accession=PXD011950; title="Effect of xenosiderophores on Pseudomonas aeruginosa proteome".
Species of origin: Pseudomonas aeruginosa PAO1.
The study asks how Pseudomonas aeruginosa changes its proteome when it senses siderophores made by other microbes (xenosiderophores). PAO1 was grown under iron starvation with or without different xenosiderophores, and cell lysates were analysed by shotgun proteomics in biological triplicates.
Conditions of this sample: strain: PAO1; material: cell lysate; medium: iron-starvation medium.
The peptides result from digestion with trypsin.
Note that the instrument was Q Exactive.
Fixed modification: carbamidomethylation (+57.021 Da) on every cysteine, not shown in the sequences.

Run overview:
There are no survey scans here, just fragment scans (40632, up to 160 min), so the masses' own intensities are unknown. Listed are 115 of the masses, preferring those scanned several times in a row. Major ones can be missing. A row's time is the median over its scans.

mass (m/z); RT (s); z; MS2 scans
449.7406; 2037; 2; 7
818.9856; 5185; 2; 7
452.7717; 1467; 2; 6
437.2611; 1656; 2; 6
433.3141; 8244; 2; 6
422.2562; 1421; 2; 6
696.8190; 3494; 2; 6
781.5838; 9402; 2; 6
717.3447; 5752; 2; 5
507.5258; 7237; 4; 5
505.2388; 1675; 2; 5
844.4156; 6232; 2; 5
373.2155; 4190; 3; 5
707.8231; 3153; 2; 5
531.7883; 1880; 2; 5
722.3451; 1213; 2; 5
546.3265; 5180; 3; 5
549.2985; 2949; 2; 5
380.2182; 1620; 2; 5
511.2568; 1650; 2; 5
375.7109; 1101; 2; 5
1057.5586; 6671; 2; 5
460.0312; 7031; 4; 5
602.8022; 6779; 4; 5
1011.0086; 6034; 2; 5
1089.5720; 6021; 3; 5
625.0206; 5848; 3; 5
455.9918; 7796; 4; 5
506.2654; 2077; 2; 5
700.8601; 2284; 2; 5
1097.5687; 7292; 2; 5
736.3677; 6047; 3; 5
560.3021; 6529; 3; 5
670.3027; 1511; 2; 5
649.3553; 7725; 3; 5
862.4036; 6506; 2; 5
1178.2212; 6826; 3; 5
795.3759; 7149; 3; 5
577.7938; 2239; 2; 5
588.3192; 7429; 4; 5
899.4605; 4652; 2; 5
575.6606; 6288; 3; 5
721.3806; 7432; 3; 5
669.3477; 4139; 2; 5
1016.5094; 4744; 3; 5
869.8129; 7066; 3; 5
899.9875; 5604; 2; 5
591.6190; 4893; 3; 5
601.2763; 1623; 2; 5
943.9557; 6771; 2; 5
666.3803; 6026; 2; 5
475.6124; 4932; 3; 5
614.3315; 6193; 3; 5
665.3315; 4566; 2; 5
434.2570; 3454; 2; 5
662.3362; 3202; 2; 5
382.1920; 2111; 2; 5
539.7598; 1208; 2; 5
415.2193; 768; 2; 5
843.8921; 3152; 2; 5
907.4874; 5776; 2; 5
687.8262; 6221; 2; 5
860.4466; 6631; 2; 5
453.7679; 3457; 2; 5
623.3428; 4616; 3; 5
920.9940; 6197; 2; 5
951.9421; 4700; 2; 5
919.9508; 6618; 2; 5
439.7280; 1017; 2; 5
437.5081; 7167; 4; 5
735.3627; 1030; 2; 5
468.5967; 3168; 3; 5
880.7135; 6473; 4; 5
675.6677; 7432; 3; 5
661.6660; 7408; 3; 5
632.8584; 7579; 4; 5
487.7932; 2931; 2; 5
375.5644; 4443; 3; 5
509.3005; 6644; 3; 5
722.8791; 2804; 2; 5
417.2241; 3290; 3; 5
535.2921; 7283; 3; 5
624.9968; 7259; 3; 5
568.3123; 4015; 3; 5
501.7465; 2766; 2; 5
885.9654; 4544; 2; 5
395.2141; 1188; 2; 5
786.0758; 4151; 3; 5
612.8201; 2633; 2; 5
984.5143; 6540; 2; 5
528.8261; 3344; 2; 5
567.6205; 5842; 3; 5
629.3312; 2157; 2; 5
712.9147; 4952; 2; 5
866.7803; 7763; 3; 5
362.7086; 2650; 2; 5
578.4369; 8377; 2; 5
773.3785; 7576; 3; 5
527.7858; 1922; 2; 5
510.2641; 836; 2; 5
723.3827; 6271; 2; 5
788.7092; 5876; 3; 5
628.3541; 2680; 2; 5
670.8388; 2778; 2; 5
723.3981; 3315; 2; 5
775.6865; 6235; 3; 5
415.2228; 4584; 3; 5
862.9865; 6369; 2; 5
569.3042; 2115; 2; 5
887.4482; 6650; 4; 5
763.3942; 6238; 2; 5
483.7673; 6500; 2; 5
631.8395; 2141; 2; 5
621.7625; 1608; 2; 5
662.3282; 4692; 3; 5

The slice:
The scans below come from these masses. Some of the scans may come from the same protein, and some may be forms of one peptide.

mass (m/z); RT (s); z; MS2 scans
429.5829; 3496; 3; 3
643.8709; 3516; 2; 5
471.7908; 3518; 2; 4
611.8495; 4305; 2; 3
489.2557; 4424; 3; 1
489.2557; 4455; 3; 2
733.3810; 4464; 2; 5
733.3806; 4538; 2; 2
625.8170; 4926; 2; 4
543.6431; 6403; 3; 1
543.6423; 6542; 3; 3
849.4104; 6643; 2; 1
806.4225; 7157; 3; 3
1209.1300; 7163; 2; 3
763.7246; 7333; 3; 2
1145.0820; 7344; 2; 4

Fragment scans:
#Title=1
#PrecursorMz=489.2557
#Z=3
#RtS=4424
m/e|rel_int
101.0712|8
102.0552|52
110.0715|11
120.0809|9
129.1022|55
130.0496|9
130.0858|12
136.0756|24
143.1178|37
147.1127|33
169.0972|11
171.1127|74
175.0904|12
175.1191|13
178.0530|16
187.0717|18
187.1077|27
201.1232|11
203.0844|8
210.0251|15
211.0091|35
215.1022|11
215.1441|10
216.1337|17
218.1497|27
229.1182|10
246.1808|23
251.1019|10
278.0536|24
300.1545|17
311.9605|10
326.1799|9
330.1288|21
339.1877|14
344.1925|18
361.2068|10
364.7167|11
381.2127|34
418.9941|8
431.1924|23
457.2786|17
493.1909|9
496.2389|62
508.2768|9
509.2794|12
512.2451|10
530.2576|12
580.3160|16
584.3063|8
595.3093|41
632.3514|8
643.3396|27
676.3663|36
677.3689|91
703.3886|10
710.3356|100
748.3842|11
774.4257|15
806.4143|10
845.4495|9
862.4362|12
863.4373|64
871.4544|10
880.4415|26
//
Best hit: SKQIEGLDVDYAK
Confidence: 99%
From: Probable binding protein component of ABC transporter (PA2204, Q9I1R3)
Fragment annotation: 710.3356 y6, 496.2389 y4, 129.1022 y1-H2O, 102.0552 imm(E), 595.3093 y5, 381.2127 y3, 147.1127 y1, 643.3396 b6, 218.1497 y2, 880.4415 y8, 136.0756 imm(Y), 330.1288 int DVD, 344.1925 b3, 300.1545 int IEG, 216.1337 b2, 457.2786 b4, 862.4362 y8-H2O, 130.0858 y1-NH3, 201.1232 y2-NH3, 871.4544 b8, 493.1909 int DVDY, 326.1799 b3-H2O, 101.0712 imm(Q)

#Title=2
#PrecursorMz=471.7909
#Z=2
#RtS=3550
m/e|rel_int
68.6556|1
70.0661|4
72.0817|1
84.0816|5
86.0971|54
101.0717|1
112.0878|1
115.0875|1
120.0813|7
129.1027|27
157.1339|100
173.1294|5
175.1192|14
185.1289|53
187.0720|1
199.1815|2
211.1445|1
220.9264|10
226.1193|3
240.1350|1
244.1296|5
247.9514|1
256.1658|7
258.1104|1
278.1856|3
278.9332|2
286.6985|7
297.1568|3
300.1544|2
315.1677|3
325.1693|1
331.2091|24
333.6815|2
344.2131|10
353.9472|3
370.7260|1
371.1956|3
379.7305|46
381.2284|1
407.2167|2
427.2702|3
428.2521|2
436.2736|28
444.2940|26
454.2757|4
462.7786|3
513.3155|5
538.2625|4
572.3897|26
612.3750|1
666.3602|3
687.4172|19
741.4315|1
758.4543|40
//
Best hit: ALADKLGVR
Confidence: 99%
From: Probable binding protein component of ABC transporter (PA2204, Q9I1R3)
Fragment annotation: 157.1339 a2, 86.0971 imm(L/I), 185.1289 b2, 379.7305 y7 2+, 758.4543 y7, 436.2736 y8 2+, 444.2940 y4, 572.3897 y5, 331.2091 y3, 687.4172 y6, 175.1192 y1, 344.2131 y6 2+, 286.6985 y5 2+, 256.1658 b3, 244.1296 int DK, 84.0816 imm(K-NH3), 278.1856 y5-NH3 2+, 371.1956 b4, 315.1677 int ADK, 427.2702 y4-NH3, 300.1544 int LAD, 428.2521 int LADK, 741.4315 y7-NH3, 112.0878 imm(R-NH3), 187.0720 int AD, 370.7260 y7-H2O 2+, 72.0817 imm(V), 612.3750 b6

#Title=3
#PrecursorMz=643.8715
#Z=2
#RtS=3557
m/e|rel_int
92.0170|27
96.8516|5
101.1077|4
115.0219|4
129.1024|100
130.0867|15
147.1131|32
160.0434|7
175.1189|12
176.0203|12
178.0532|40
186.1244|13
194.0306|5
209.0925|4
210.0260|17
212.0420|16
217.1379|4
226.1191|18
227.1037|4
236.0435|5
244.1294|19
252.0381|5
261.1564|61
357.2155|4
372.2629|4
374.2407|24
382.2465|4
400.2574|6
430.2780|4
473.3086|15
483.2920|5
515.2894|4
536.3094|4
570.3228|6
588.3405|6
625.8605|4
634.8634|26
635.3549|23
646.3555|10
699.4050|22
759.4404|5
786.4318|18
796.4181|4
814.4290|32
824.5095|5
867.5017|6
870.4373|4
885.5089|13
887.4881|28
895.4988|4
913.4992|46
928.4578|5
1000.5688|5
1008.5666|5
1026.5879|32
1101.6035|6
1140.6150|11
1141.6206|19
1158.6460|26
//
Best hit: KGTLTSPEVLNK
Confidence: 99%
From: Probable binding protein component of ABC transporter (PA2204, Q9I1R3)
Fragment annotation: 129.1024 y1-H2O, 261.1564 y2, 913.4992 b9, 147.1131 y1, 1026.5879 b10, 814.4290 b8, 887.4881 y8, 1158.6460 y11, 634.8634 precursor-H2O 2+, 374.2407 y3, 635.3549 precursor-NH3 2+, 699.4050 y6, 1141.6206 y11-NH3, 244.1294 y2-NH3, 786.4318 y7, 473.3086 y4, 130.0867 y1-NH3, 186.1244 b2, 885.5089 a9, 1140.6150 b11, 1101.6035 y10, 400.2574 b4, 588.3405 b6, 570.3228 b6-H2O, 1000.5688 y9, 483.2920 b5-H2O, 1008.5666 b10-H2O, 895.4988 b9-H2O, 796.4181 b8-H2O, 209.0925 int PE-H2O, 382.2465 b4-H2O, 357.2155 y3-NH3, 372.2629 a4, 227.1037 int PE, 101.1077 a1

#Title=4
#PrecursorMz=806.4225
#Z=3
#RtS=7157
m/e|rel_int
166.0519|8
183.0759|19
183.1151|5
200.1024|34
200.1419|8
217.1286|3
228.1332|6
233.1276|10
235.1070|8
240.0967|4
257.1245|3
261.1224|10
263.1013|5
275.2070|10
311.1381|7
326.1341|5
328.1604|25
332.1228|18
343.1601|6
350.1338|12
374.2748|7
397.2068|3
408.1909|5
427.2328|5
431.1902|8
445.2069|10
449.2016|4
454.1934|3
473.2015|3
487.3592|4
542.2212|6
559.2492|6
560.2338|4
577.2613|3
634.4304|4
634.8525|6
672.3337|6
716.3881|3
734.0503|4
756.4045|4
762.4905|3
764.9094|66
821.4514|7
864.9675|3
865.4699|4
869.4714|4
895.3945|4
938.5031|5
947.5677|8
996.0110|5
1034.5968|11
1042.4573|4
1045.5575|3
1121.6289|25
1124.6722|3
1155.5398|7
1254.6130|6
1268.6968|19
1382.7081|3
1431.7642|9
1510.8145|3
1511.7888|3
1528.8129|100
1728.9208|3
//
Best hit: AQQVDFSIPYFSSGQQFIVKK
Confidence: 99%
From: Probable binding protein component of ABC transporter (PA2204, Q9I1R3)
Fragment annotation: 1528.8129 y13, 764.9094 y13 2+, 200.1024 b2, 1121.6289 y10, 328.1604 b3, 183.0759 b2-NH3, 1268.6968 y11, 332.1228 int DFS-H2O, 350.1338 int DFS, 1034.5968 y9, 261.1224 int PY, 233.1276 int PY-CO, 275.2070 y2, 1431.7642 y12, 947.5677 y8, 235.1070 int FS, 821.4514 y14 2+, 311.1381 b3-NH3, 374.2748 y3, 343.1601 int QVD, 228.1332 int QV, 634.8525 y11 2+, 263.1013 int DF, 408.1909 int PYF, 938.5031 y16 2+, 427.2328 b4, 996.0110 y17 2+, 487.3592 y4, 634.4304 y5, 449.2016 int VDFS, 865.4699 y15 2+ iso1, 1510.8145 y13-H2O, 762.4905 y6, 257.1245 int QQ, 716.3881 y12 2+, 864.9675 y15 2+, 1045.5575 y18 2+, 1728.9208 y15, 1511.7888 y13-NH3

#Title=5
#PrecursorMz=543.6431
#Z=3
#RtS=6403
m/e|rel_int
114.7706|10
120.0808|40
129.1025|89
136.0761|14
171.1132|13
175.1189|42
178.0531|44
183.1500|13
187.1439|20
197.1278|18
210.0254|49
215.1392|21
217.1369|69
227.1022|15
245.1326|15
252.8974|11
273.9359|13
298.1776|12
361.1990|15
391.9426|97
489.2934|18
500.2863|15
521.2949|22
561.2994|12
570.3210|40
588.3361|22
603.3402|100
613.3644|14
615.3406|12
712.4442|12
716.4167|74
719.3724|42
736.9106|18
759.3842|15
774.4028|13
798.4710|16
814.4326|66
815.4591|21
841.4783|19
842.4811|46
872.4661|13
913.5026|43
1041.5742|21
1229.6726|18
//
Against scan 3, this peptide measures about 342.18 Da heavier. Shared peaks include scan 3's b6, b8 and b9. Shifted by that mass: scan 3's y1 to 489.2934 (y3 here), y2 to 603.3402 (y4 here), y3 to 716.4167 (y5 here), y6 to 1041.5742 (y8 here), y8 to 1229.6726 (y10 here).
Best hit: KGTLTSPEVLNKWR
Confidence: 99%
From: Probable binding protein component of ABC transporter (PA2204, Q9I1R3)
Fragment annotation: 603.3402 y4, 716.4167 y5, 814.4326 b8, 913.5026 b9, 175.1189 y1, 570.3210 b6-H2O, 521.2949 y8 2+, 588.3361 b6, 1041.5742 y8, 489.2934 y3, 1229.6726 y10, 798.4710 y6-NH3, 361.1990 y2, 615.3406 y10 2+

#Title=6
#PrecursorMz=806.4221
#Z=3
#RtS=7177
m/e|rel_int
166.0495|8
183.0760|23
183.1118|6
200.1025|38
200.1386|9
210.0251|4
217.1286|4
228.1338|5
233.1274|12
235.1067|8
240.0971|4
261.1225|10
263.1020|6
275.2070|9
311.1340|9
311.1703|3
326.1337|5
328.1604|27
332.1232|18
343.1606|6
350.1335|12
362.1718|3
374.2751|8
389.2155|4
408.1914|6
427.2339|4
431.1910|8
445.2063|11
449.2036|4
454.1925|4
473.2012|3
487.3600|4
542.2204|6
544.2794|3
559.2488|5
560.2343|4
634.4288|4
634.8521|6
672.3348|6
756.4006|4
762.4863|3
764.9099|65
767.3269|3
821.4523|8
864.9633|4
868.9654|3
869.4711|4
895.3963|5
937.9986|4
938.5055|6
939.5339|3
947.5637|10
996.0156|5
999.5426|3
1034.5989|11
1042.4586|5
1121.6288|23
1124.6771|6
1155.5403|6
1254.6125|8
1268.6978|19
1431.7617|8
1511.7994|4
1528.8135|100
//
Same precursor as scan 4 and at about the same time. The peaks in common include that scan's y11 2+, y12, y13, y13 2+, y14 2+, y15 2+, y16 2+ and y17 2+.
Best hit: AQQVDFSIPYFSSGQQFIVKK
Confidence: 99%
From: Probable binding protein component of ABC transporter (PA2204, Q9I1R3)
Fragment annotation: 1528.8135 y13, 764.9099 y13 2+, 200.1025 b2, 328.1604 b3, 183.0760 b2-NH3, 1121.6288 y10, 1268.6978 y11, 332.1232 int DFS-H2O, 350.1335 int DFS, 233.1274 int PY-CO, 1034.5989 y9, 261.1225 int PY, 947.5637 y8, 275.2070 y2, 311.1340 b3-NH3, 200.1386 int QV-CO, 821.4523 y14 2+, 235.1067 int FS, 1431.7617 y12, 374.2751 y3, 938.5055 y16 2+, 263.1020 int DF, 408.1914 int PYF, 634.8521 y11 2+, 343.1606 int QVD, 996.0156 y17 2+, 228.1338 int QV, 756.4006 y13-NH3 2+, 1511.7994 y13-NH3, 634.4288 y5, 487.3600 y4, 427.2339 b4, 389.2155 int QFI, 449.2036 int VDFS, 864.9633 y15 2+, 762.4863 y6, 362.1718 int VDF

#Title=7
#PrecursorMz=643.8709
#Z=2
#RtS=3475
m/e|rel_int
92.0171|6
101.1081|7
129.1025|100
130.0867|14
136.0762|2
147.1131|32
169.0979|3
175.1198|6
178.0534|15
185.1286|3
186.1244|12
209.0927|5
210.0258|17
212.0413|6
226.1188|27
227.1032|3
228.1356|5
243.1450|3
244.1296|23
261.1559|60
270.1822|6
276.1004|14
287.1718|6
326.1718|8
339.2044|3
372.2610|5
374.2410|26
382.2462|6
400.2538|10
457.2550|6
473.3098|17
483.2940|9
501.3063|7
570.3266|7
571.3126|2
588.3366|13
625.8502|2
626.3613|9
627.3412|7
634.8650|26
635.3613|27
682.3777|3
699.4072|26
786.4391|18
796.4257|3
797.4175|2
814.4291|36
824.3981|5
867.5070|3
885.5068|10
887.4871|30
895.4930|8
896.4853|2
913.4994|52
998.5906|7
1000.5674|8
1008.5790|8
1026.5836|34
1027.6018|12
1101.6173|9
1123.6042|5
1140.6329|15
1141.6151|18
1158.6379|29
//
The same precursor as scan 3. Shared peaks include that scan's y3, y4, y6, y7, y8, y9, y10 and y11.
Best hit: KGTLTSPEVLNK
Confidence: 99%
From: Probable binding protein component of ABC transporter (PA2204, Q9I1R3)
Fragment annotation: 129.1025 y1-H2O, 261.1559 y2, 913.4994 b9, 814.4291 b8, 1026.5836 b10, 147.1131 y1, 887.4871 y8, 1158.6379 y11, 635.3613 precursor-NH3 2+, 374.2410 y3, 699.4072 y6, 634.8650 precursor-H2O 2+, 244.1296 y2-NH3, 1141.6151 y11-NH3, 786.4391 y7, 473.3098 y4, 1140.6329 b11, 130.0867 y1-NH3, 588.3366 b6, 186.1244 b2, 400.2538 b4, 885.5068 a9, 1101.6173 y10, 483.2940 b5-H2O, 326.1718 int PEV, 895.4930 b9-H2O, 1008.5790 b10-H2O, 1000.5674 y9, 998.5906 a10, 101.1081 a1, 570.3266 b6-H2O, 501.3063 b5, 382.2462 b4-H2O, 287.1718 b3, 457.2550 b9 2+, 372.2610 a4, 209.0927 int PE-H2O, 228.1356 int LN, 1123.6042 b11-NH3, 682.3777 y6-NH3, 243.1450 y2-H2O, 169.0979 b2-NH3, 227.1032 int PE, 796.4257 b8-H2O, 571.3126 b6-NH3

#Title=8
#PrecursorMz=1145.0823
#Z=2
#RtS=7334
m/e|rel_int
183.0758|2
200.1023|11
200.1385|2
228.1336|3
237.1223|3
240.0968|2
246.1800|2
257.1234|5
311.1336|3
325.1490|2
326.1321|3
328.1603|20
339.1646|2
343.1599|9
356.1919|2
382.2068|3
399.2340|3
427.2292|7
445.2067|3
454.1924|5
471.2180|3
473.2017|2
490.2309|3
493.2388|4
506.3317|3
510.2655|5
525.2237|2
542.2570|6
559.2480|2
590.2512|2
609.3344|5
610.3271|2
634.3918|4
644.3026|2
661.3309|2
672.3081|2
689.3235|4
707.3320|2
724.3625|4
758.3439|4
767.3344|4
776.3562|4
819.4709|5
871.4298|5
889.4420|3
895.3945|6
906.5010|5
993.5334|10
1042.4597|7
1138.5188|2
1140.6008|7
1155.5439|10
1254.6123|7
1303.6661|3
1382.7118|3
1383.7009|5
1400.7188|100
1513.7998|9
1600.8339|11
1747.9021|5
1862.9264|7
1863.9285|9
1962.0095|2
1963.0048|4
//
Compared with scan 6, this peptide measures about 128.09 Da lighter. Recurring here: that scan's b2, b3 and b4. Shifted by that mass: that scan's y3 to 246.1800 (y2 here), y5 to 506.3317 (y4 here), y6 to 634.3918 (y5 here), y8 to 819.4709 (y7 here), y9 to 906.5010 (y8 here).
Best hit: AQQVDFSIPYFSSGQQFIVK
Confidence: 99%
From: Probable binding protein component of ABC transporter (PA2204, Q9I1R3)
Fragment annotation: 1400.7188 y12, 328.1603 b3, 1600.8339 y14, 200.1023 b2, 993.5334 y9, 1863.9285 y16 iso1, 343.1599 int QVD, 1513.7998 y13, 1862.9264 y16, 427.2292 b4, 1140.6008 y10, 542.2570 b5, 257.1234 int QQ, 906.5010 y8, 1747.9021 y15, 819.4709 y7, 871.4298 b8-H2O, 1383.7009 y12-NH3, 689.3235 b6, 758.3439 b7-H2O, 776.3562 b7, 634.3918 y5, 1963.0048 y17 iso1, 506.3317 y4, 311.1336 b3-NH3, 889.4420 b8, 228.1336 int QV, 399.2340 a4, 1303.6661 y11, 471.2180 int QQVD, 1382.7118 y12-H2O, 490.2309 int QVDF, 200.1385 int QV-CO, 183.0758 b2-NH3, 246.1800 y2, 1962.0095 y17, 525.2237 b5-NH3, 356.1919 int QQV, 661.3309 a6

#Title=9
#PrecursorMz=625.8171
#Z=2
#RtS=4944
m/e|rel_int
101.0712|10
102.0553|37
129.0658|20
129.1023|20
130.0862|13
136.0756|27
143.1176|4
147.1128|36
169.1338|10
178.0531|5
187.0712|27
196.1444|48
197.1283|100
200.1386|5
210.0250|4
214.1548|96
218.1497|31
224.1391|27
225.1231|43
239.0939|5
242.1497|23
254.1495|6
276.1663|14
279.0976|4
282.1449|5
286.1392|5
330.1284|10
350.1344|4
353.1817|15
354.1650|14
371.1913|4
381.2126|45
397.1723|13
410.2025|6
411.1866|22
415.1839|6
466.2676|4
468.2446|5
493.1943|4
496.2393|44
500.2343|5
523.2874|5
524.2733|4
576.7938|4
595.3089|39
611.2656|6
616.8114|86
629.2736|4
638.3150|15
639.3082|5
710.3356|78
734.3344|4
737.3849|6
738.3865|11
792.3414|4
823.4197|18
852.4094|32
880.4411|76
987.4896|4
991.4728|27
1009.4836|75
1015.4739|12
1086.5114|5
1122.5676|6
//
Against scan 1, the neutral mass is about 215.13 Da lighter. Shared peaks include scan 1's y1, y2, y3, y4, y5, y6 and y8. Moved by the same mass: that scan's b4 to 242.1497 (b2 here).
Best hit: QIEGLDVDYAK
Confidence: 99%
From: Probable binding protein component of ABC transporter (PA2204, Q9I1R3)
Fragment annotation: 214.1548 a2, 616.8114 precursor-H2O 2+, 710.3356 y6, 880.4411 y8, 1009.4836 y9, 381.2126 y3, 496.2393 y4, 225.1231 b2-NH3, 595.3089 y5, 102.0553 imm(E), 147.1128 y1, 852.4094 b8-H2O, 218.1497 y2, 187.0712 int EG, 136.0756 imm(Y), 991.4728 y9-H2O, 224.1391 b2-H2O, 242.1497 b2, 411.1866 b4-NH3, 129.1023 y1-H2O, 823.4197 y7, 638.3150 b6-H2O, 353.1817 b3-H2O, 354.1650 b3-NH3, 130.0862 y1-NH3, 1015.4739 b9-H2O, 101.0712 a1, 330.1284 int DVD, 1122.5676 y10, 737.3849 b7-H2O, 410.2025 b4-H2O, 415.1839 int EGLD, 200.1386 y2-H2O, 1086.5114 b10-H2O, 523.2874 b5-H2O, 286.1392 int GLD, 279.0976 int DY, 350.1344 int DYA, 493.1943 int DVDY, 524.2733 b5-NH3, 371.1913 b3

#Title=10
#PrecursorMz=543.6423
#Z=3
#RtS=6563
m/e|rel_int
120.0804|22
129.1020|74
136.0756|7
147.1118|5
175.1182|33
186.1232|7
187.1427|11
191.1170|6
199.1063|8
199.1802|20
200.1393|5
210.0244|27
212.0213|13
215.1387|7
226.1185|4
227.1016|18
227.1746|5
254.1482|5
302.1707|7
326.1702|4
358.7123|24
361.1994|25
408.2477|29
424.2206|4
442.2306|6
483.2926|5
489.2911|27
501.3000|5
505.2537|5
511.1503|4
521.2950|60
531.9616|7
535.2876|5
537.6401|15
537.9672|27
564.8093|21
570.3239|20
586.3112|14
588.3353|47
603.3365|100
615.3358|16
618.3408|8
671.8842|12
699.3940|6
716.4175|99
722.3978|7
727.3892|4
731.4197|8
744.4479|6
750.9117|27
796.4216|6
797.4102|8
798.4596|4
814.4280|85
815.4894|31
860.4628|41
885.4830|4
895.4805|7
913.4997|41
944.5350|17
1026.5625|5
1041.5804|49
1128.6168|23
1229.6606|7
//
Same precursor as scan 5, but 3 min later. Shared peaks include that scan's y2, y3, y4, y5, y8, y8 2+, y10 and y10 2+.
Best hit: KGTLTSPEVLNKWR
Confidence: 99%
From: Probable binding protein component of ABC transporter (PA2204, Q9I1R3)
Fragment annotation: 603.3365 y4, 716.4175 y5, 814.4280 b8, 521.2950 y8 2+, 1041.5804 y8, 588.3353 b6, 913.4997 b9, 175.1182 y1, 815.4894 y6, 408.2477 y6 2+, 537.9672 precursor-NH3 3+, 489.2911 y3, 750.9117 y13 2+, 361.1994 y2, 358.7123 y5 2+, 1128.6168 y9, 564.8093 y9 2+, 570.3239 b6-H2O, 227.1016 int PE, 944.5350 y7, 615.3358 y10 2+, 537.6401 precursor-H2O 3+, 586.3112 y4-NH3, 671.8842 y11 2+, 187.1427 int TL-CO, 199.1063 int PE-CO, 797.4102 b8-NH3, 1229.6606 y10, 302.1707 y4 2+, 186.1232 b2, 722.3978 y12 2+, 215.1387 int TL, 895.4805 b9-H2O, 699.3940 y5-NH3, 796.4216 b8-H2O, 501.3000 b5, 483.2926 b5-H2O, 798.4596 y6-NH3, 326.1702 int PEV

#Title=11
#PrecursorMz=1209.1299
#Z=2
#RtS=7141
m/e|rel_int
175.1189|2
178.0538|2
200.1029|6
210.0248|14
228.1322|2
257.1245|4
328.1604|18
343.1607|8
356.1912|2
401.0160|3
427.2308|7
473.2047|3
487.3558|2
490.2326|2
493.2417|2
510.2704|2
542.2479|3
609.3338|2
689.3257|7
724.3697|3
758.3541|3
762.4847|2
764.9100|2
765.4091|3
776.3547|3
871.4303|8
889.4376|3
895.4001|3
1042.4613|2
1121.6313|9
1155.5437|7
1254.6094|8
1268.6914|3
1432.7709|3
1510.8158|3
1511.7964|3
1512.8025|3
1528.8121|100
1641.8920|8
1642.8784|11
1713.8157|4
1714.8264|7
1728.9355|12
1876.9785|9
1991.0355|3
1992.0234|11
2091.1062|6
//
The same neutral mass as scan 4, at another charge and at about the same time. The peaks in common include that scan's b4, y4, y6, y10, y11, y13, y13 2+ and y15.
Best hit: AQQVDFSIPYFSSGQQFIVKK
Confidence: 99%
From: Probable binding protein component of ABC transporter (PA2204, Q9I1R3)
Fragment annotation: 1528.8121 y13, 328.1604 b3, 1728.9355 y15, 1121.6313 y10, 343.1607 int QVD, 1641.8920 y14, 871.4303 b8-H2O, 427.2308 b4, 689.3257 b6, 200.1029 b2, 257.1245 int QQ, 1268.6914 y11, 758.3541 b7-H2O, 542.2479 b5, 776.3547 b7, 1510.8158 y13-H2O, 1512.8025 y13-NH3 iso1, 889.4376 b8, 765.4091 y13 2+ iso1, 1511.7964 y13-NH3, 1991.0355 y17, 764.9100 y13 2+, 762.4847 y6, 356.1912 int QQV, 487.3558 y4, 228.1322 int QV

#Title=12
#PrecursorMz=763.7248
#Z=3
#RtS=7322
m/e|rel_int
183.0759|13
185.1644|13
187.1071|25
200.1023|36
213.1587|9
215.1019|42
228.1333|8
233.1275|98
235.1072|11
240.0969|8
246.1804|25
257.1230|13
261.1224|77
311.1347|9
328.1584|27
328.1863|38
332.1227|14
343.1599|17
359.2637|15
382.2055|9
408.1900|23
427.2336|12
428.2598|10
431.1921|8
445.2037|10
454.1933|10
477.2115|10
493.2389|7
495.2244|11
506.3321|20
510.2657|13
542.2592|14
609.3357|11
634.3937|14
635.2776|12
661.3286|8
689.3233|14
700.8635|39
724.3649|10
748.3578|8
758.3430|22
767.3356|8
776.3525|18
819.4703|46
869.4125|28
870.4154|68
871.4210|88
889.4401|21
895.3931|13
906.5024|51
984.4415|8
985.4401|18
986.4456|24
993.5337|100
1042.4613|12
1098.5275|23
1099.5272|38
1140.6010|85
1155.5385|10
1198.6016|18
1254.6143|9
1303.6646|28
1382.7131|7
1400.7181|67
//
The same neutral mass as scan 8, at another charge and at about the same time. Shared peaks include scan 8's y4, y5, y7, y8, y9, y10, y11 and y12.
Best hit: AQQVDFSIPYFSSGQQFIVK
Confidence: 99%
From: Probable binding protein component of ABC transporter (PA2204, Q9I1R3)
Fragment annotation: 993.5337 y9, 233.1275 int PY-CO, 871.4210 b8-H2O, 1140.6010 y10, 261.1224 int PY, 1400.7181 y12, 906.5024 y8, 819.4703 y7, 215.1019 int VD, 700.8635 y12 2+, 200.1023 b2, 1303.6646 y11, 328.1584 b3, 246.1804 y2, 187.1071 int VD-CO, 408.1900 int PYF, 758.3430 b7-H2O, 889.4401 b8, 506.3321 y4, 776.3525 b7, 343.1599 int QVD, 359.2637 y3, 689.3233 b6, 634.3937 y5, 542.2592 b5, 183.0759 b2-NH3, 257.1230 int QQ, 185.1644 int IV-CO, 427.2336 b4, 495.2244 int PYFS, 235.1072 int FS, 213.1587 int IV, 311.1347 b3-NH3, 228.1333 int QV, 661.3286 a6, 748.3578 a7, 1382.7131 y12-H2O

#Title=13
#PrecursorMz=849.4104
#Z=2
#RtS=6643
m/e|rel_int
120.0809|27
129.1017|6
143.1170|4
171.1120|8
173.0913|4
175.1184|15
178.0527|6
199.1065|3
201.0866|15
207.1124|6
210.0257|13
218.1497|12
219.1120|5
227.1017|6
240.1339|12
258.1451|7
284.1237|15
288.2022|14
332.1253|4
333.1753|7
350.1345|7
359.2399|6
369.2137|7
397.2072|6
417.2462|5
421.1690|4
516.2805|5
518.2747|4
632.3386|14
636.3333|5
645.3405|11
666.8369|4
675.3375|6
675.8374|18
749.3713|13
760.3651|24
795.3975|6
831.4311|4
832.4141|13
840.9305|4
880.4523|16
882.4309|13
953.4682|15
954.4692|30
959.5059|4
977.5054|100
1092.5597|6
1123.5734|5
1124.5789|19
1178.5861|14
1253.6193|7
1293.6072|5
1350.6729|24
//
Best hit: VASFDSNPPFGFVDAK
Confidence: 99%
From: Probable binding protein component of ABC transporter (PA2204, Q9I1R3)
Fragment annotation: 977.5054 y9, 120.0809 imm(F), 880.4523 y8, 1178.5861 y11, 218.1497 y2, 240.1339 b3-H2O, 645.3405 int PPFGFV, 171.1120 b2, 258.1451 b3, 350.1345 int SFD, 333.1753 y3, 129.1017 y1-H2O, 636.3333 y6, 1293.6072 y12, 143.1170 a2, 959.5059 y9-H2O, 421.1690 int ASFD, 332.1253 int SFD-H2O
Probable second peptide in the scan: AEFPEGIASYGTDALR/2 at m/z 848.92, with 175.1184 y1, 201.0866 b2, 288.2022 y2, 359.2399 y3, 632.3386 y6, 795.3975 y7, 882.4309 y8, 953.4682 y9, 1123.5734 y11

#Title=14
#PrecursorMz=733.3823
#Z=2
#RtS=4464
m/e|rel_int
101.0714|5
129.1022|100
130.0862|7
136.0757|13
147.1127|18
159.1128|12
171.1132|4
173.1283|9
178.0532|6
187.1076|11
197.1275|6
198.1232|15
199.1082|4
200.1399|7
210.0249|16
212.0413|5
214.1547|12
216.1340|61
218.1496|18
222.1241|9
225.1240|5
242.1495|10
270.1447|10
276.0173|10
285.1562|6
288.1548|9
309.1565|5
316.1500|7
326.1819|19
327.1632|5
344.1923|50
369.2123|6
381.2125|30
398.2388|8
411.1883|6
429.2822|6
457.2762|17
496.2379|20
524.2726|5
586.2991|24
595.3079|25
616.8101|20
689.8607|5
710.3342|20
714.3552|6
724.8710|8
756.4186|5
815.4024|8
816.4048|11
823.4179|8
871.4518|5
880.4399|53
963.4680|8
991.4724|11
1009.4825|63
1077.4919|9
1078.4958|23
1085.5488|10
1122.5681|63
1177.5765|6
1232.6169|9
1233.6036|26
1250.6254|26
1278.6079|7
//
Same neutral mass as scan 1, at another charge. The peaks in common include scan 1's b8, y1, y2, y3, y4, y5, y6 and y8.
Best hit: SKQIEGLDVDYAK
Confidence: 99%
From: Probable binding protein component of ABC transporter (PA2204, Q9I1R3)
Fragment annotation: 129.1022 y1-H2O, 1122.5681 y10, 1009.4825 y9, 216.1340 b2, 880.4399 y8, 344.1923 b3, 381.2125 y3, 1250.6254 y11, 1233.6036 y11-NH3, 595.3079 y5, 710.3342 y6, 496.2379 y4, 616.8101 y11-H2O 2+, 326.1819 b3-H2O, 218.1496 y2, 147.1127 y1, 457.2762 b4, 198.1232 b2-H2O, 136.0757 imm(Y), 214.1547 int QI-CO, 991.4724 y9-H2O, 1085.5488 b10, 242.1495 int QI, 1232.6169 y11-H2O, 724.8710 precursor-NH3 2+, 823.4179 y7, 130.0862 y1-NH3, 200.1399 y2-H2O, 429.2822 a4, 689.8607 y12 2+, 756.4186 b7, 327.1632 b3-NH3, 871.4518 b8, 101.0714 imm(Q), 171.1132 int GL, 199.1082 b2-NH3

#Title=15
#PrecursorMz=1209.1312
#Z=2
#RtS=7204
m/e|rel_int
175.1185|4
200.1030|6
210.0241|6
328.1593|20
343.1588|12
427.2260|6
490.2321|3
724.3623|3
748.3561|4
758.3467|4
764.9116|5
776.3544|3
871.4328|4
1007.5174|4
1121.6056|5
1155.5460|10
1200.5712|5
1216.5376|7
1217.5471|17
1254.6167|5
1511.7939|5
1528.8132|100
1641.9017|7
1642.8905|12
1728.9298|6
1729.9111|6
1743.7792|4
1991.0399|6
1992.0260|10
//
The same neutral mass as scan 4, in a different charge state. The peaks in common include scan 4's b2, b3, b4, y13, y13 2+ and y15.
Best hit: AQQVDFSIPYFSSGQQFIVKK
Confidence: 90%
From: Probable binding protein component of ABC transporter (PA2204, Q9I1R3)
Fragment annotation: 1528.8132 y13, 328.1593 b3, 343.1588 int QVD, 1641.9017 y14, 1728.9298 y15, 427.2260 b4, 1991.0399 y17, 200.1030 b2, 764.9116 y13 2+, 1511.7939 y13-NH3, 871.4328 b8-H2O, 758.3467 b7-H2O, 748.3561 a7, 776.3544 b7, 490.2321 int QVDF

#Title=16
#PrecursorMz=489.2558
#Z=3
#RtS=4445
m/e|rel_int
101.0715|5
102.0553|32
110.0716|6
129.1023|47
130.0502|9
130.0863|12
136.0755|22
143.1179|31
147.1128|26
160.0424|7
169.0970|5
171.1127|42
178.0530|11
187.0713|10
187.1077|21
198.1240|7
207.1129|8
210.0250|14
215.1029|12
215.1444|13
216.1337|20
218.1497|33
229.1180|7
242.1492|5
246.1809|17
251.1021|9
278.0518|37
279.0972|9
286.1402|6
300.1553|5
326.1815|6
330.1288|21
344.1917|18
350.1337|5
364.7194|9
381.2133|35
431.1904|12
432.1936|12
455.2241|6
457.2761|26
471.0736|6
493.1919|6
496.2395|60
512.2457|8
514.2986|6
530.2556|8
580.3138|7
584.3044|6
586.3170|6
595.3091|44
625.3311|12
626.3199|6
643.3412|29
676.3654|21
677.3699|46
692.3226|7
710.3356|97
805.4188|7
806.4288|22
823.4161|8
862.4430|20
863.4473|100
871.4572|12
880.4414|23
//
Same precursor as scan 1 and at about the same time. Recurring here: that scan's b8, y1, y2, y3, y4, y5, y6 and y8.
Best hit: SKQIEGLDVDYAK
Confidence: 99%
From: Probable binding protein component of ABC transporter (PA2204, Q9I1R3)
Fragment annotation: 710.3356 y6, 496.2395 y4, 129.1023 y1-H2O, 595.3091 y5, 171.1127 int GL, 381.2133 y3, 218.1497 y2, 102.0553 imm(E), 143.1179 int GL-CO, 643.3412 b6, 457.2761 b4, 147.1128 y1, 880.4414 y8, 136.0755 imm(Y), 187.1077 int DV-CO, 330.1288 int DVD, 216.1337 b2, 344.1917 b3, 130.0863 y1-NH3, 625.3311 b6-H2O, 215.1029 int DV, 871.4572 b8, 187.0713 int EG, 279.0972 int DY, 251.1021 int DY-CO, 823.4161 y7, 229.1180 int LD, 198.1240 b2-H2O, 692.3226 y6-H2O, 586.3170 b5, 493.1919 int DVDY, 626.3199 b6-NH3, 286.1402 int GLD, 326.1815 b3-H2O, 350.1337 int DYA, 101.0715 imm(Q), 300.1553 int IEG, 242.1492 int QI

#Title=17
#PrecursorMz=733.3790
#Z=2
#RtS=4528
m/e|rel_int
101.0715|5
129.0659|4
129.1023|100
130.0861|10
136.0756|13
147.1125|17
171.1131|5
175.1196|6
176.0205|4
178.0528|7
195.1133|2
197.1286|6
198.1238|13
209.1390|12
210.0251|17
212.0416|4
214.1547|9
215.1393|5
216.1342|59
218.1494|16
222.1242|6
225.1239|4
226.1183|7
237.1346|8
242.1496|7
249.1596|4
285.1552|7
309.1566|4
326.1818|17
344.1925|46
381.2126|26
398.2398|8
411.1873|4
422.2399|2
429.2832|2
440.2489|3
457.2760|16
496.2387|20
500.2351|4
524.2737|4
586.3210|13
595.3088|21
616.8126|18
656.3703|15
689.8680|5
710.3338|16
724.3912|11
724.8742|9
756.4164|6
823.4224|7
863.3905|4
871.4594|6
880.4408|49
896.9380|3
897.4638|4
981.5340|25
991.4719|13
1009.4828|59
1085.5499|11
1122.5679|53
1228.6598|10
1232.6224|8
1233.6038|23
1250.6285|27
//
Same neutral mass as scan 1, at another charge, but 2 min later. Recurring here: scan 1's b8, y1, y2, y3, y4, y5, y6 and y8.
Best hit: SKQIEGLDVDYAK
Confidence: 99%
From: Probable binding protein component of ABC transporter (PA2204, Q9I1R3)
Fragment annotation: 129.1023 y1-H2O, 216.1342 b2, 1009.4828 y9, 1122.5679 y10, 880.4408 y8, 344.1925 b3, 1250.6285 y11, 381.2126 y3, 1233.6038 y11-NH3, 595.3088 y5, 496.2387 y4, 616.8126 y11-H2O 2+, 326.1818 b3-H2O, 147.1125 y1, 218.1494 y2, 457.2760 b4, 710.3338 y6, 198.1238 b2-H2O, 136.0756 imm(Y), 586.3210 b5, 991.4719 y9-H2O, 1085.5499 b10, 130.0861 y1-NH3, 724.8742 precursor-NH3 2+, 214.1547 int QI-CO, 1232.6224 y11-H2O, 823.4224 y7, 242.1496 int QI, 871.4594 b8, 756.4164 b7, 171.1131 int GL, 689.8680 y12 2+, 101.0715 imm(Q), 440.2489 b4-NH3, 429.2832 a4

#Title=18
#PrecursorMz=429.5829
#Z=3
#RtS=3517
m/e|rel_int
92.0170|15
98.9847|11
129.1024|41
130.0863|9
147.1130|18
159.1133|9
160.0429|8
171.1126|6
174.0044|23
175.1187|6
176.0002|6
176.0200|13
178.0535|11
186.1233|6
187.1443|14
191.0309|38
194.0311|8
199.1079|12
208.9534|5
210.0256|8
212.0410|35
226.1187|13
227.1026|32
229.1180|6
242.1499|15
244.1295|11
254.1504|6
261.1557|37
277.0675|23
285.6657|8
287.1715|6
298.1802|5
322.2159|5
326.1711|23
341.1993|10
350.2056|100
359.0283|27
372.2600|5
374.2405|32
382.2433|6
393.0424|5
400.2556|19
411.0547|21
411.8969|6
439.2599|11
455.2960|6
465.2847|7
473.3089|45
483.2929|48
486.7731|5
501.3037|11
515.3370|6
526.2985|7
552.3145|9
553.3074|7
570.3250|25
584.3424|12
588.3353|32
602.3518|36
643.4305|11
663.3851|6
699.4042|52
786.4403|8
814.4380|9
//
The same neutral mass as scan 7, in a different charge state. Recurring here: that scan's b6, b8, y1, y2, y3, y4, y6 and y7.
Best hit: KGTLTSPEVLNK
Confidence: 99%
From: Probable binding protein component of ABC transporter (PA2204, Q9I1R3)
Fragment annotation: 350.2056 y6 2+, 699.4042 y6, 483.2929 b5-H2O, 473.3089 y4, 129.1024 y1-H2O, 261.1557 y2, 602.3518 y5, 588.3353 b6, 227.1026 int PE, 374.2405 y3, 570.3250 b6-H2O, 326.1711 int PEV, 400.2556 b4, 147.1130 y1, 242.1499 b5-H2O 2+, 199.1079 int PE-CO, 584.3424 y5-H2O, 244.1295 y2-NH3, 501.3037 b5, 341.1993 y6-H2O 2+, 814.4380 b8, 130.0863 y1-NH3, 786.4403 y7, 285.6657 b6-H2O 2+, 382.2433 b4-H2O, 229.1180 int EV, 287.1715 b3, 186.1233 b2, 455.2960 y4-H2O, 372.2600 a4

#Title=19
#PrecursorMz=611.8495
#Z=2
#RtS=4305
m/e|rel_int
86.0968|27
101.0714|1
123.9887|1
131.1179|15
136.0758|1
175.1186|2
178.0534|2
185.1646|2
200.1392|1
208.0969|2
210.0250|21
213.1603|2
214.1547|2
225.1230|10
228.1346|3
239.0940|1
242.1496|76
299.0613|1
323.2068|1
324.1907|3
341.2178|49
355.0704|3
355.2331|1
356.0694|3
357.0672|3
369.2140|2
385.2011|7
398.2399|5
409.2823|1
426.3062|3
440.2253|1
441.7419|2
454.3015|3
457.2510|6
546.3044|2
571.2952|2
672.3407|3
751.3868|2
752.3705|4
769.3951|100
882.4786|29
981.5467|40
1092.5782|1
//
Best hit: LQVLPTNPANR
Confidence: 99%
From: Probable binding protein component of ABC transporter (PA2204, Q9I1R3)
Fragment annotation: 769.3951 y7, 242.1496 b2, 341.2178 b3, 981.5467 y9, 882.4786 y8, 86.0968 imm(L/I), 225.1230 b2-NH3, 385.2011 y7 2+, 457.2510 y4, 752.3705 y7-NH3, 672.3407 y6, 454.3015 b4, 426.3062 a4, 324.1907 b3-NH3, 228.1346 int QV, 441.7419 y8 2+, 175.1186 y1, 571.2952 y5, 214.1547 a2, 185.1646 int VL-CO, 751.3868 y7-H2O, 546.3044 y10-H2O 2+, 213.1603 int VL, 323.2068 b3-H2O, 1092.5782 y10-NH3, 440.2253 y4-NH3, 200.1392 int QV-CO, 101.0714 imm(Q)

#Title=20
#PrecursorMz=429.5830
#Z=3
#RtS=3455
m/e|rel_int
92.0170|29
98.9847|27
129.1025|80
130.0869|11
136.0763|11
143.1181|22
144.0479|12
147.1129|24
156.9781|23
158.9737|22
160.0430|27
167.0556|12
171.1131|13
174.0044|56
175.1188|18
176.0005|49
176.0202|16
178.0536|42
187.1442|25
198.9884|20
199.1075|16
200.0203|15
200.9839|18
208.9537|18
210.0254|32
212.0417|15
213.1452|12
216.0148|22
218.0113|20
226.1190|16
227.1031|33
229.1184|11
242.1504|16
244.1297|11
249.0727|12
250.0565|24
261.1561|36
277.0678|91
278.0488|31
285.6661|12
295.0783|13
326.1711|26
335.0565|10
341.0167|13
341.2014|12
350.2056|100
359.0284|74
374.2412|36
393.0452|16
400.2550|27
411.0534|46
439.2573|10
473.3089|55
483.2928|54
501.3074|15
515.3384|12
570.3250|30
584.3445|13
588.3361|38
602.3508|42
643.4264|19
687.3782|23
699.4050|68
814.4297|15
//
The same neutral mass as scan 7, in a different charge state and at about the same time. The peaks in common include that scan's b5, b6, b8, y1, y2, y3, y4 and y6.
Best hit: KGTLTSPEVLNK
Confidence: 99%
From: Probable binding protein component of ABC transporter (PA2204, Q9I1R3)
Fragment annotation: 350.2056 y6 2+, 129.1025 y1-H2O, 699.4050 y6, 473.3089 y4, 483.2928 b5-H2O, 602.3508 y5, 588.3361 b6, 374.2412 y3, 261.1561 y2, 570.3250 b6-H2O, 400.2550 b4, 326.1711 int PEV, 147.1129 y1, 242.1504 b5-H2O 2+, 814.4297 b8, 501.3074 b5, 584.3445 y5-H2O, 285.6661 b6-H2O 2+, 341.2014 y6-H2O 2+, 244.1297 y2-NH3, 130.0869 y1-NH3, 439.2573 int PEVL

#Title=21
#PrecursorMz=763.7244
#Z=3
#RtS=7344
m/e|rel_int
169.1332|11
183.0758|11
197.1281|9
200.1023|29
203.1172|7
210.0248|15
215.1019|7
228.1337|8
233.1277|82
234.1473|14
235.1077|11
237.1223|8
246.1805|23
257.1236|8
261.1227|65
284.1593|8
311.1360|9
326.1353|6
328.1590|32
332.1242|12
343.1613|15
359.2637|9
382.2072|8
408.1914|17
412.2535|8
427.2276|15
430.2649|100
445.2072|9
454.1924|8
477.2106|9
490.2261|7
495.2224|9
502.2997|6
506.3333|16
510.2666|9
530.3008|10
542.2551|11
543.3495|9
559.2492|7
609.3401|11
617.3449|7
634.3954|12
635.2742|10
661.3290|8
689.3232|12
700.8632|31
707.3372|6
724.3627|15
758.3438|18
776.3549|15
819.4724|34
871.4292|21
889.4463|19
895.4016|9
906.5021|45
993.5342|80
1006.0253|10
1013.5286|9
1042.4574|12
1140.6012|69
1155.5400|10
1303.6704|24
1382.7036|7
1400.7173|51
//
The same precursor as scan 12 and at about the same time. Shared peaks include scan 12's y5, y7, y8, y9, y10, y11, y12 and y12 2+.
Best hit: AQQVDFSIPYFSSGQQFIVK
Confidence: 99%
From: Probable binding protein component of ABC transporter (PA2204, Q9I1R3)
Fragment annotation: 233.1277 int PY-CO, 993.5342 y9, 1140.6012 y10, 261.1227 int PY, 1400.7173 y12, 906.5021 y8, 819.4724 y7, 328.1590 b3, 700.8632 y12 2+, 200.1023 b2, 1303.6704 y11, 246.1805 y2, 871.4292 b8-H2O, 889.4463 b8, 758.3438 b7-H2O, 408.1914 int PYF, 506.3333 y4, 776.3549 b7, 427.2276 b4, 343.1613 int QVD, 689.3232 b6, 634.3954 y5, 183.0758 b2-NH3, 542.2551 b5, 235.1077 int FS, 359.2637 y3, 495.2224 int PYFS, 311.1360 b3-NH3, 257.1236 int QQ, 228.1337 int QV, 661.3290 a6, 1382.7036 y12-H2O, 215.1019 int VD, 490.2261 int QVDF

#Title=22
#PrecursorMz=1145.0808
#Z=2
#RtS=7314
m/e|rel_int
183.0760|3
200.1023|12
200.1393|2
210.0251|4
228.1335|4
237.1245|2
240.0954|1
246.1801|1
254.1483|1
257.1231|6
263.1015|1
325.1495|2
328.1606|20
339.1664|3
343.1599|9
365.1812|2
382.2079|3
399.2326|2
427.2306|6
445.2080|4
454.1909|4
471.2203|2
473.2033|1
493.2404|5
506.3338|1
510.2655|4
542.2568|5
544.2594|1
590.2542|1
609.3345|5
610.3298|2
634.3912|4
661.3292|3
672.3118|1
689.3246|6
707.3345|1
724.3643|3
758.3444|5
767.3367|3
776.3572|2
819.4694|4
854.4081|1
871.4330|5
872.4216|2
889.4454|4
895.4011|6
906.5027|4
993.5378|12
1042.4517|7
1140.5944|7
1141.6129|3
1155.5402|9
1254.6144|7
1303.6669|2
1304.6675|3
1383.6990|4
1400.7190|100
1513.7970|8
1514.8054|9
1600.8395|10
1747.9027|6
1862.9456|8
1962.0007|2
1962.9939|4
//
Same precursor as scan 8 and at about the same time. Recurring here: scan 8's y10, y11, y12, y13, y14, y15, y16 and y17.
Best hit: AQQVDFSIPYFSSGQQFIVK
Confidence: 99%
From: Probable binding protein component of ABC transporter (PA2204, Q9I1R3)
Fragment annotation: 1400.7190 y12, 328.1606 b3, 993.5378 y9, 200.1023 b2, 1600.8395 y14, 1514.8054 y13 iso1, 343.1599 int QVD, 1862.9456 y16, 1513.7970 y13, 1140.5944 y10, 427.2306 b4, 257.1231 int QQ, 1747.9027 y15, 689.3246 b6, 542.2568 b5, 871.4330 b8-H2O, 758.3444 b7-H2O, 1383.6990 y12-NH3, 819.4694 y7, 906.5027 y8, 634.3912 y5, 889.4454 b8, 1962.9939 y17 iso1, 228.1335 int QV, 183.0760 b2-NH3, 661.3292 a6, 1962.0007 y17, 872.4216 b8-NH3, 200.1393 int QV-CO, 776.3572 b7, 471.2203 int QQVD, 1303.6669 y11, 399.2326 a4, 506.3338 y4, 246.1801 y2, 263.1015 int DF

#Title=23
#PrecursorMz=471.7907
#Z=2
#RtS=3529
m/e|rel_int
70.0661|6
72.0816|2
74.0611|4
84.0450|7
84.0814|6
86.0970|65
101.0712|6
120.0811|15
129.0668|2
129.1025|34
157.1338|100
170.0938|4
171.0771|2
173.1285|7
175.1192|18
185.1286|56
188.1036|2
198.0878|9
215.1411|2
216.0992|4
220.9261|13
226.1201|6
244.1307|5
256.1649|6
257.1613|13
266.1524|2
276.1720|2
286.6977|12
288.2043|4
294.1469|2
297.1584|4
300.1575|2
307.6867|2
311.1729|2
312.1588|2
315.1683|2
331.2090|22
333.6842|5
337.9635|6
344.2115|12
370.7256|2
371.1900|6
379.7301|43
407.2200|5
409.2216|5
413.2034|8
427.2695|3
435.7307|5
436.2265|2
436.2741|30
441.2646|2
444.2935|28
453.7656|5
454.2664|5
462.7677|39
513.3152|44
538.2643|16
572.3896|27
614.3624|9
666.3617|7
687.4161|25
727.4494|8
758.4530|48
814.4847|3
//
The same precursor as scan 2 and at about the same time. Recurring here: scan 2's y4, y5, y5 2+, y6, y6 2+, y7, y7 2+ and y8 2+.
Best hit: ALADKLGVR
Confidence: 99%
From: Probable binding protein component of ABC transporter (PA2204, Q9I1R3)
Fragment annotation: 157.1338 a2, 86.0970 imm(L/I), 185.1286 b2, 758.4530 y7, 379.7301 y7 2+, 436.2741 y8 2+, 444.2935 y4, 572.3896 y5, 687.4161 y6, 331.2090 y3, 175.1192 y1, 257.1613 y2-NH3, 344.2115 y6 2+, 286.6977 y5 2+, 371.1900 b4, 256.1649 b3, 84.0814 imm(K-NH3), 244.1307 int DK, 427.2695 y4-NH3, 72.0816 imm(V), 370.7256 y7-H2O 2+, 300.1575 int LAD, 315.1683 int ADK

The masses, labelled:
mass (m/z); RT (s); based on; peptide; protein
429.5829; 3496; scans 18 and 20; KGTLTSPEVLNK; Probable binding protein component of ABC transporter (Q9I1R3)
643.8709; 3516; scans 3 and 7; KGTLTSPEVLNK; Probable binding protein component of ABC transporter (Q9I1R3)
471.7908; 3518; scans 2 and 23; ALADKLGVR; Probable binding protein component of ABC transporter (Q9I1R3)
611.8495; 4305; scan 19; LQVLPTNPANR; Probable binding protein component of ABC transporter (Q9I1R3)
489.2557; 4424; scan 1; SKQIEGLDVDYAK; Probable binding protein component of ABC transporter (Q9I1R3)
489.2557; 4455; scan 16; SKQIEGLDVDYAK; Probable binding protein component of ABC transporter (Q9I1R3)
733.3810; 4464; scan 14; SKQIEGLDVDYAK; Probable binding protein component of ABC transporter (Q9I1R3)
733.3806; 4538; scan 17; SKQIEGLDVDYAK; Probable binding protein component of ABC transporter (Q9I1R3)
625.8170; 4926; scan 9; QIEGLDVDYAK; Probable binding protein component of ABC transporter (Q9I1R3)
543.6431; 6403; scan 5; KGTLTSPEVLNKWR; Probable binding protein component of ABC transporter (Q9I1R3)
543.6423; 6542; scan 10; KGTLTSPEVLNKWR; Probable binding protein component of ABC transporter (Q9I1R3)
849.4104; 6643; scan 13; VASFDSNPPFGFVDAK; Probable binding protein component of ABC transporter (Q9I1R3)
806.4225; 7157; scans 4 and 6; AQQVDFSIPYFSSGQQFIVKK; Probable binding protein component of ABC transporter (Q9I1R3)
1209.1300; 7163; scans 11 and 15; AQQVDFSIPYFSSGQQFIVKK; Probable binding protein component of ABC transporter (Q9I1R3)
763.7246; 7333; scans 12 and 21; AQQVDFSIPYFSSGQQFIVK; Probable binding protein component of ABC transporter (Q9I1R3)
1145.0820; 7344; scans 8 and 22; AQQVDFSIPYFSSGQQFIVK; Probable binding protein component of ABC transporter (Q9I1R3)

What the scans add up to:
- Scans 1, 2, 3, 4, 5, 6, 7, 8, 9, 10, 11, 12, 13, 14, 15, 16, 17, 18, 19, 20, 21, 22 and 23: 9 peptides of Probable binding protein component of ABC transporter (PA2204, Q9I1R3). These scans cover residues 35-83 and 106-139 of its 268 residues.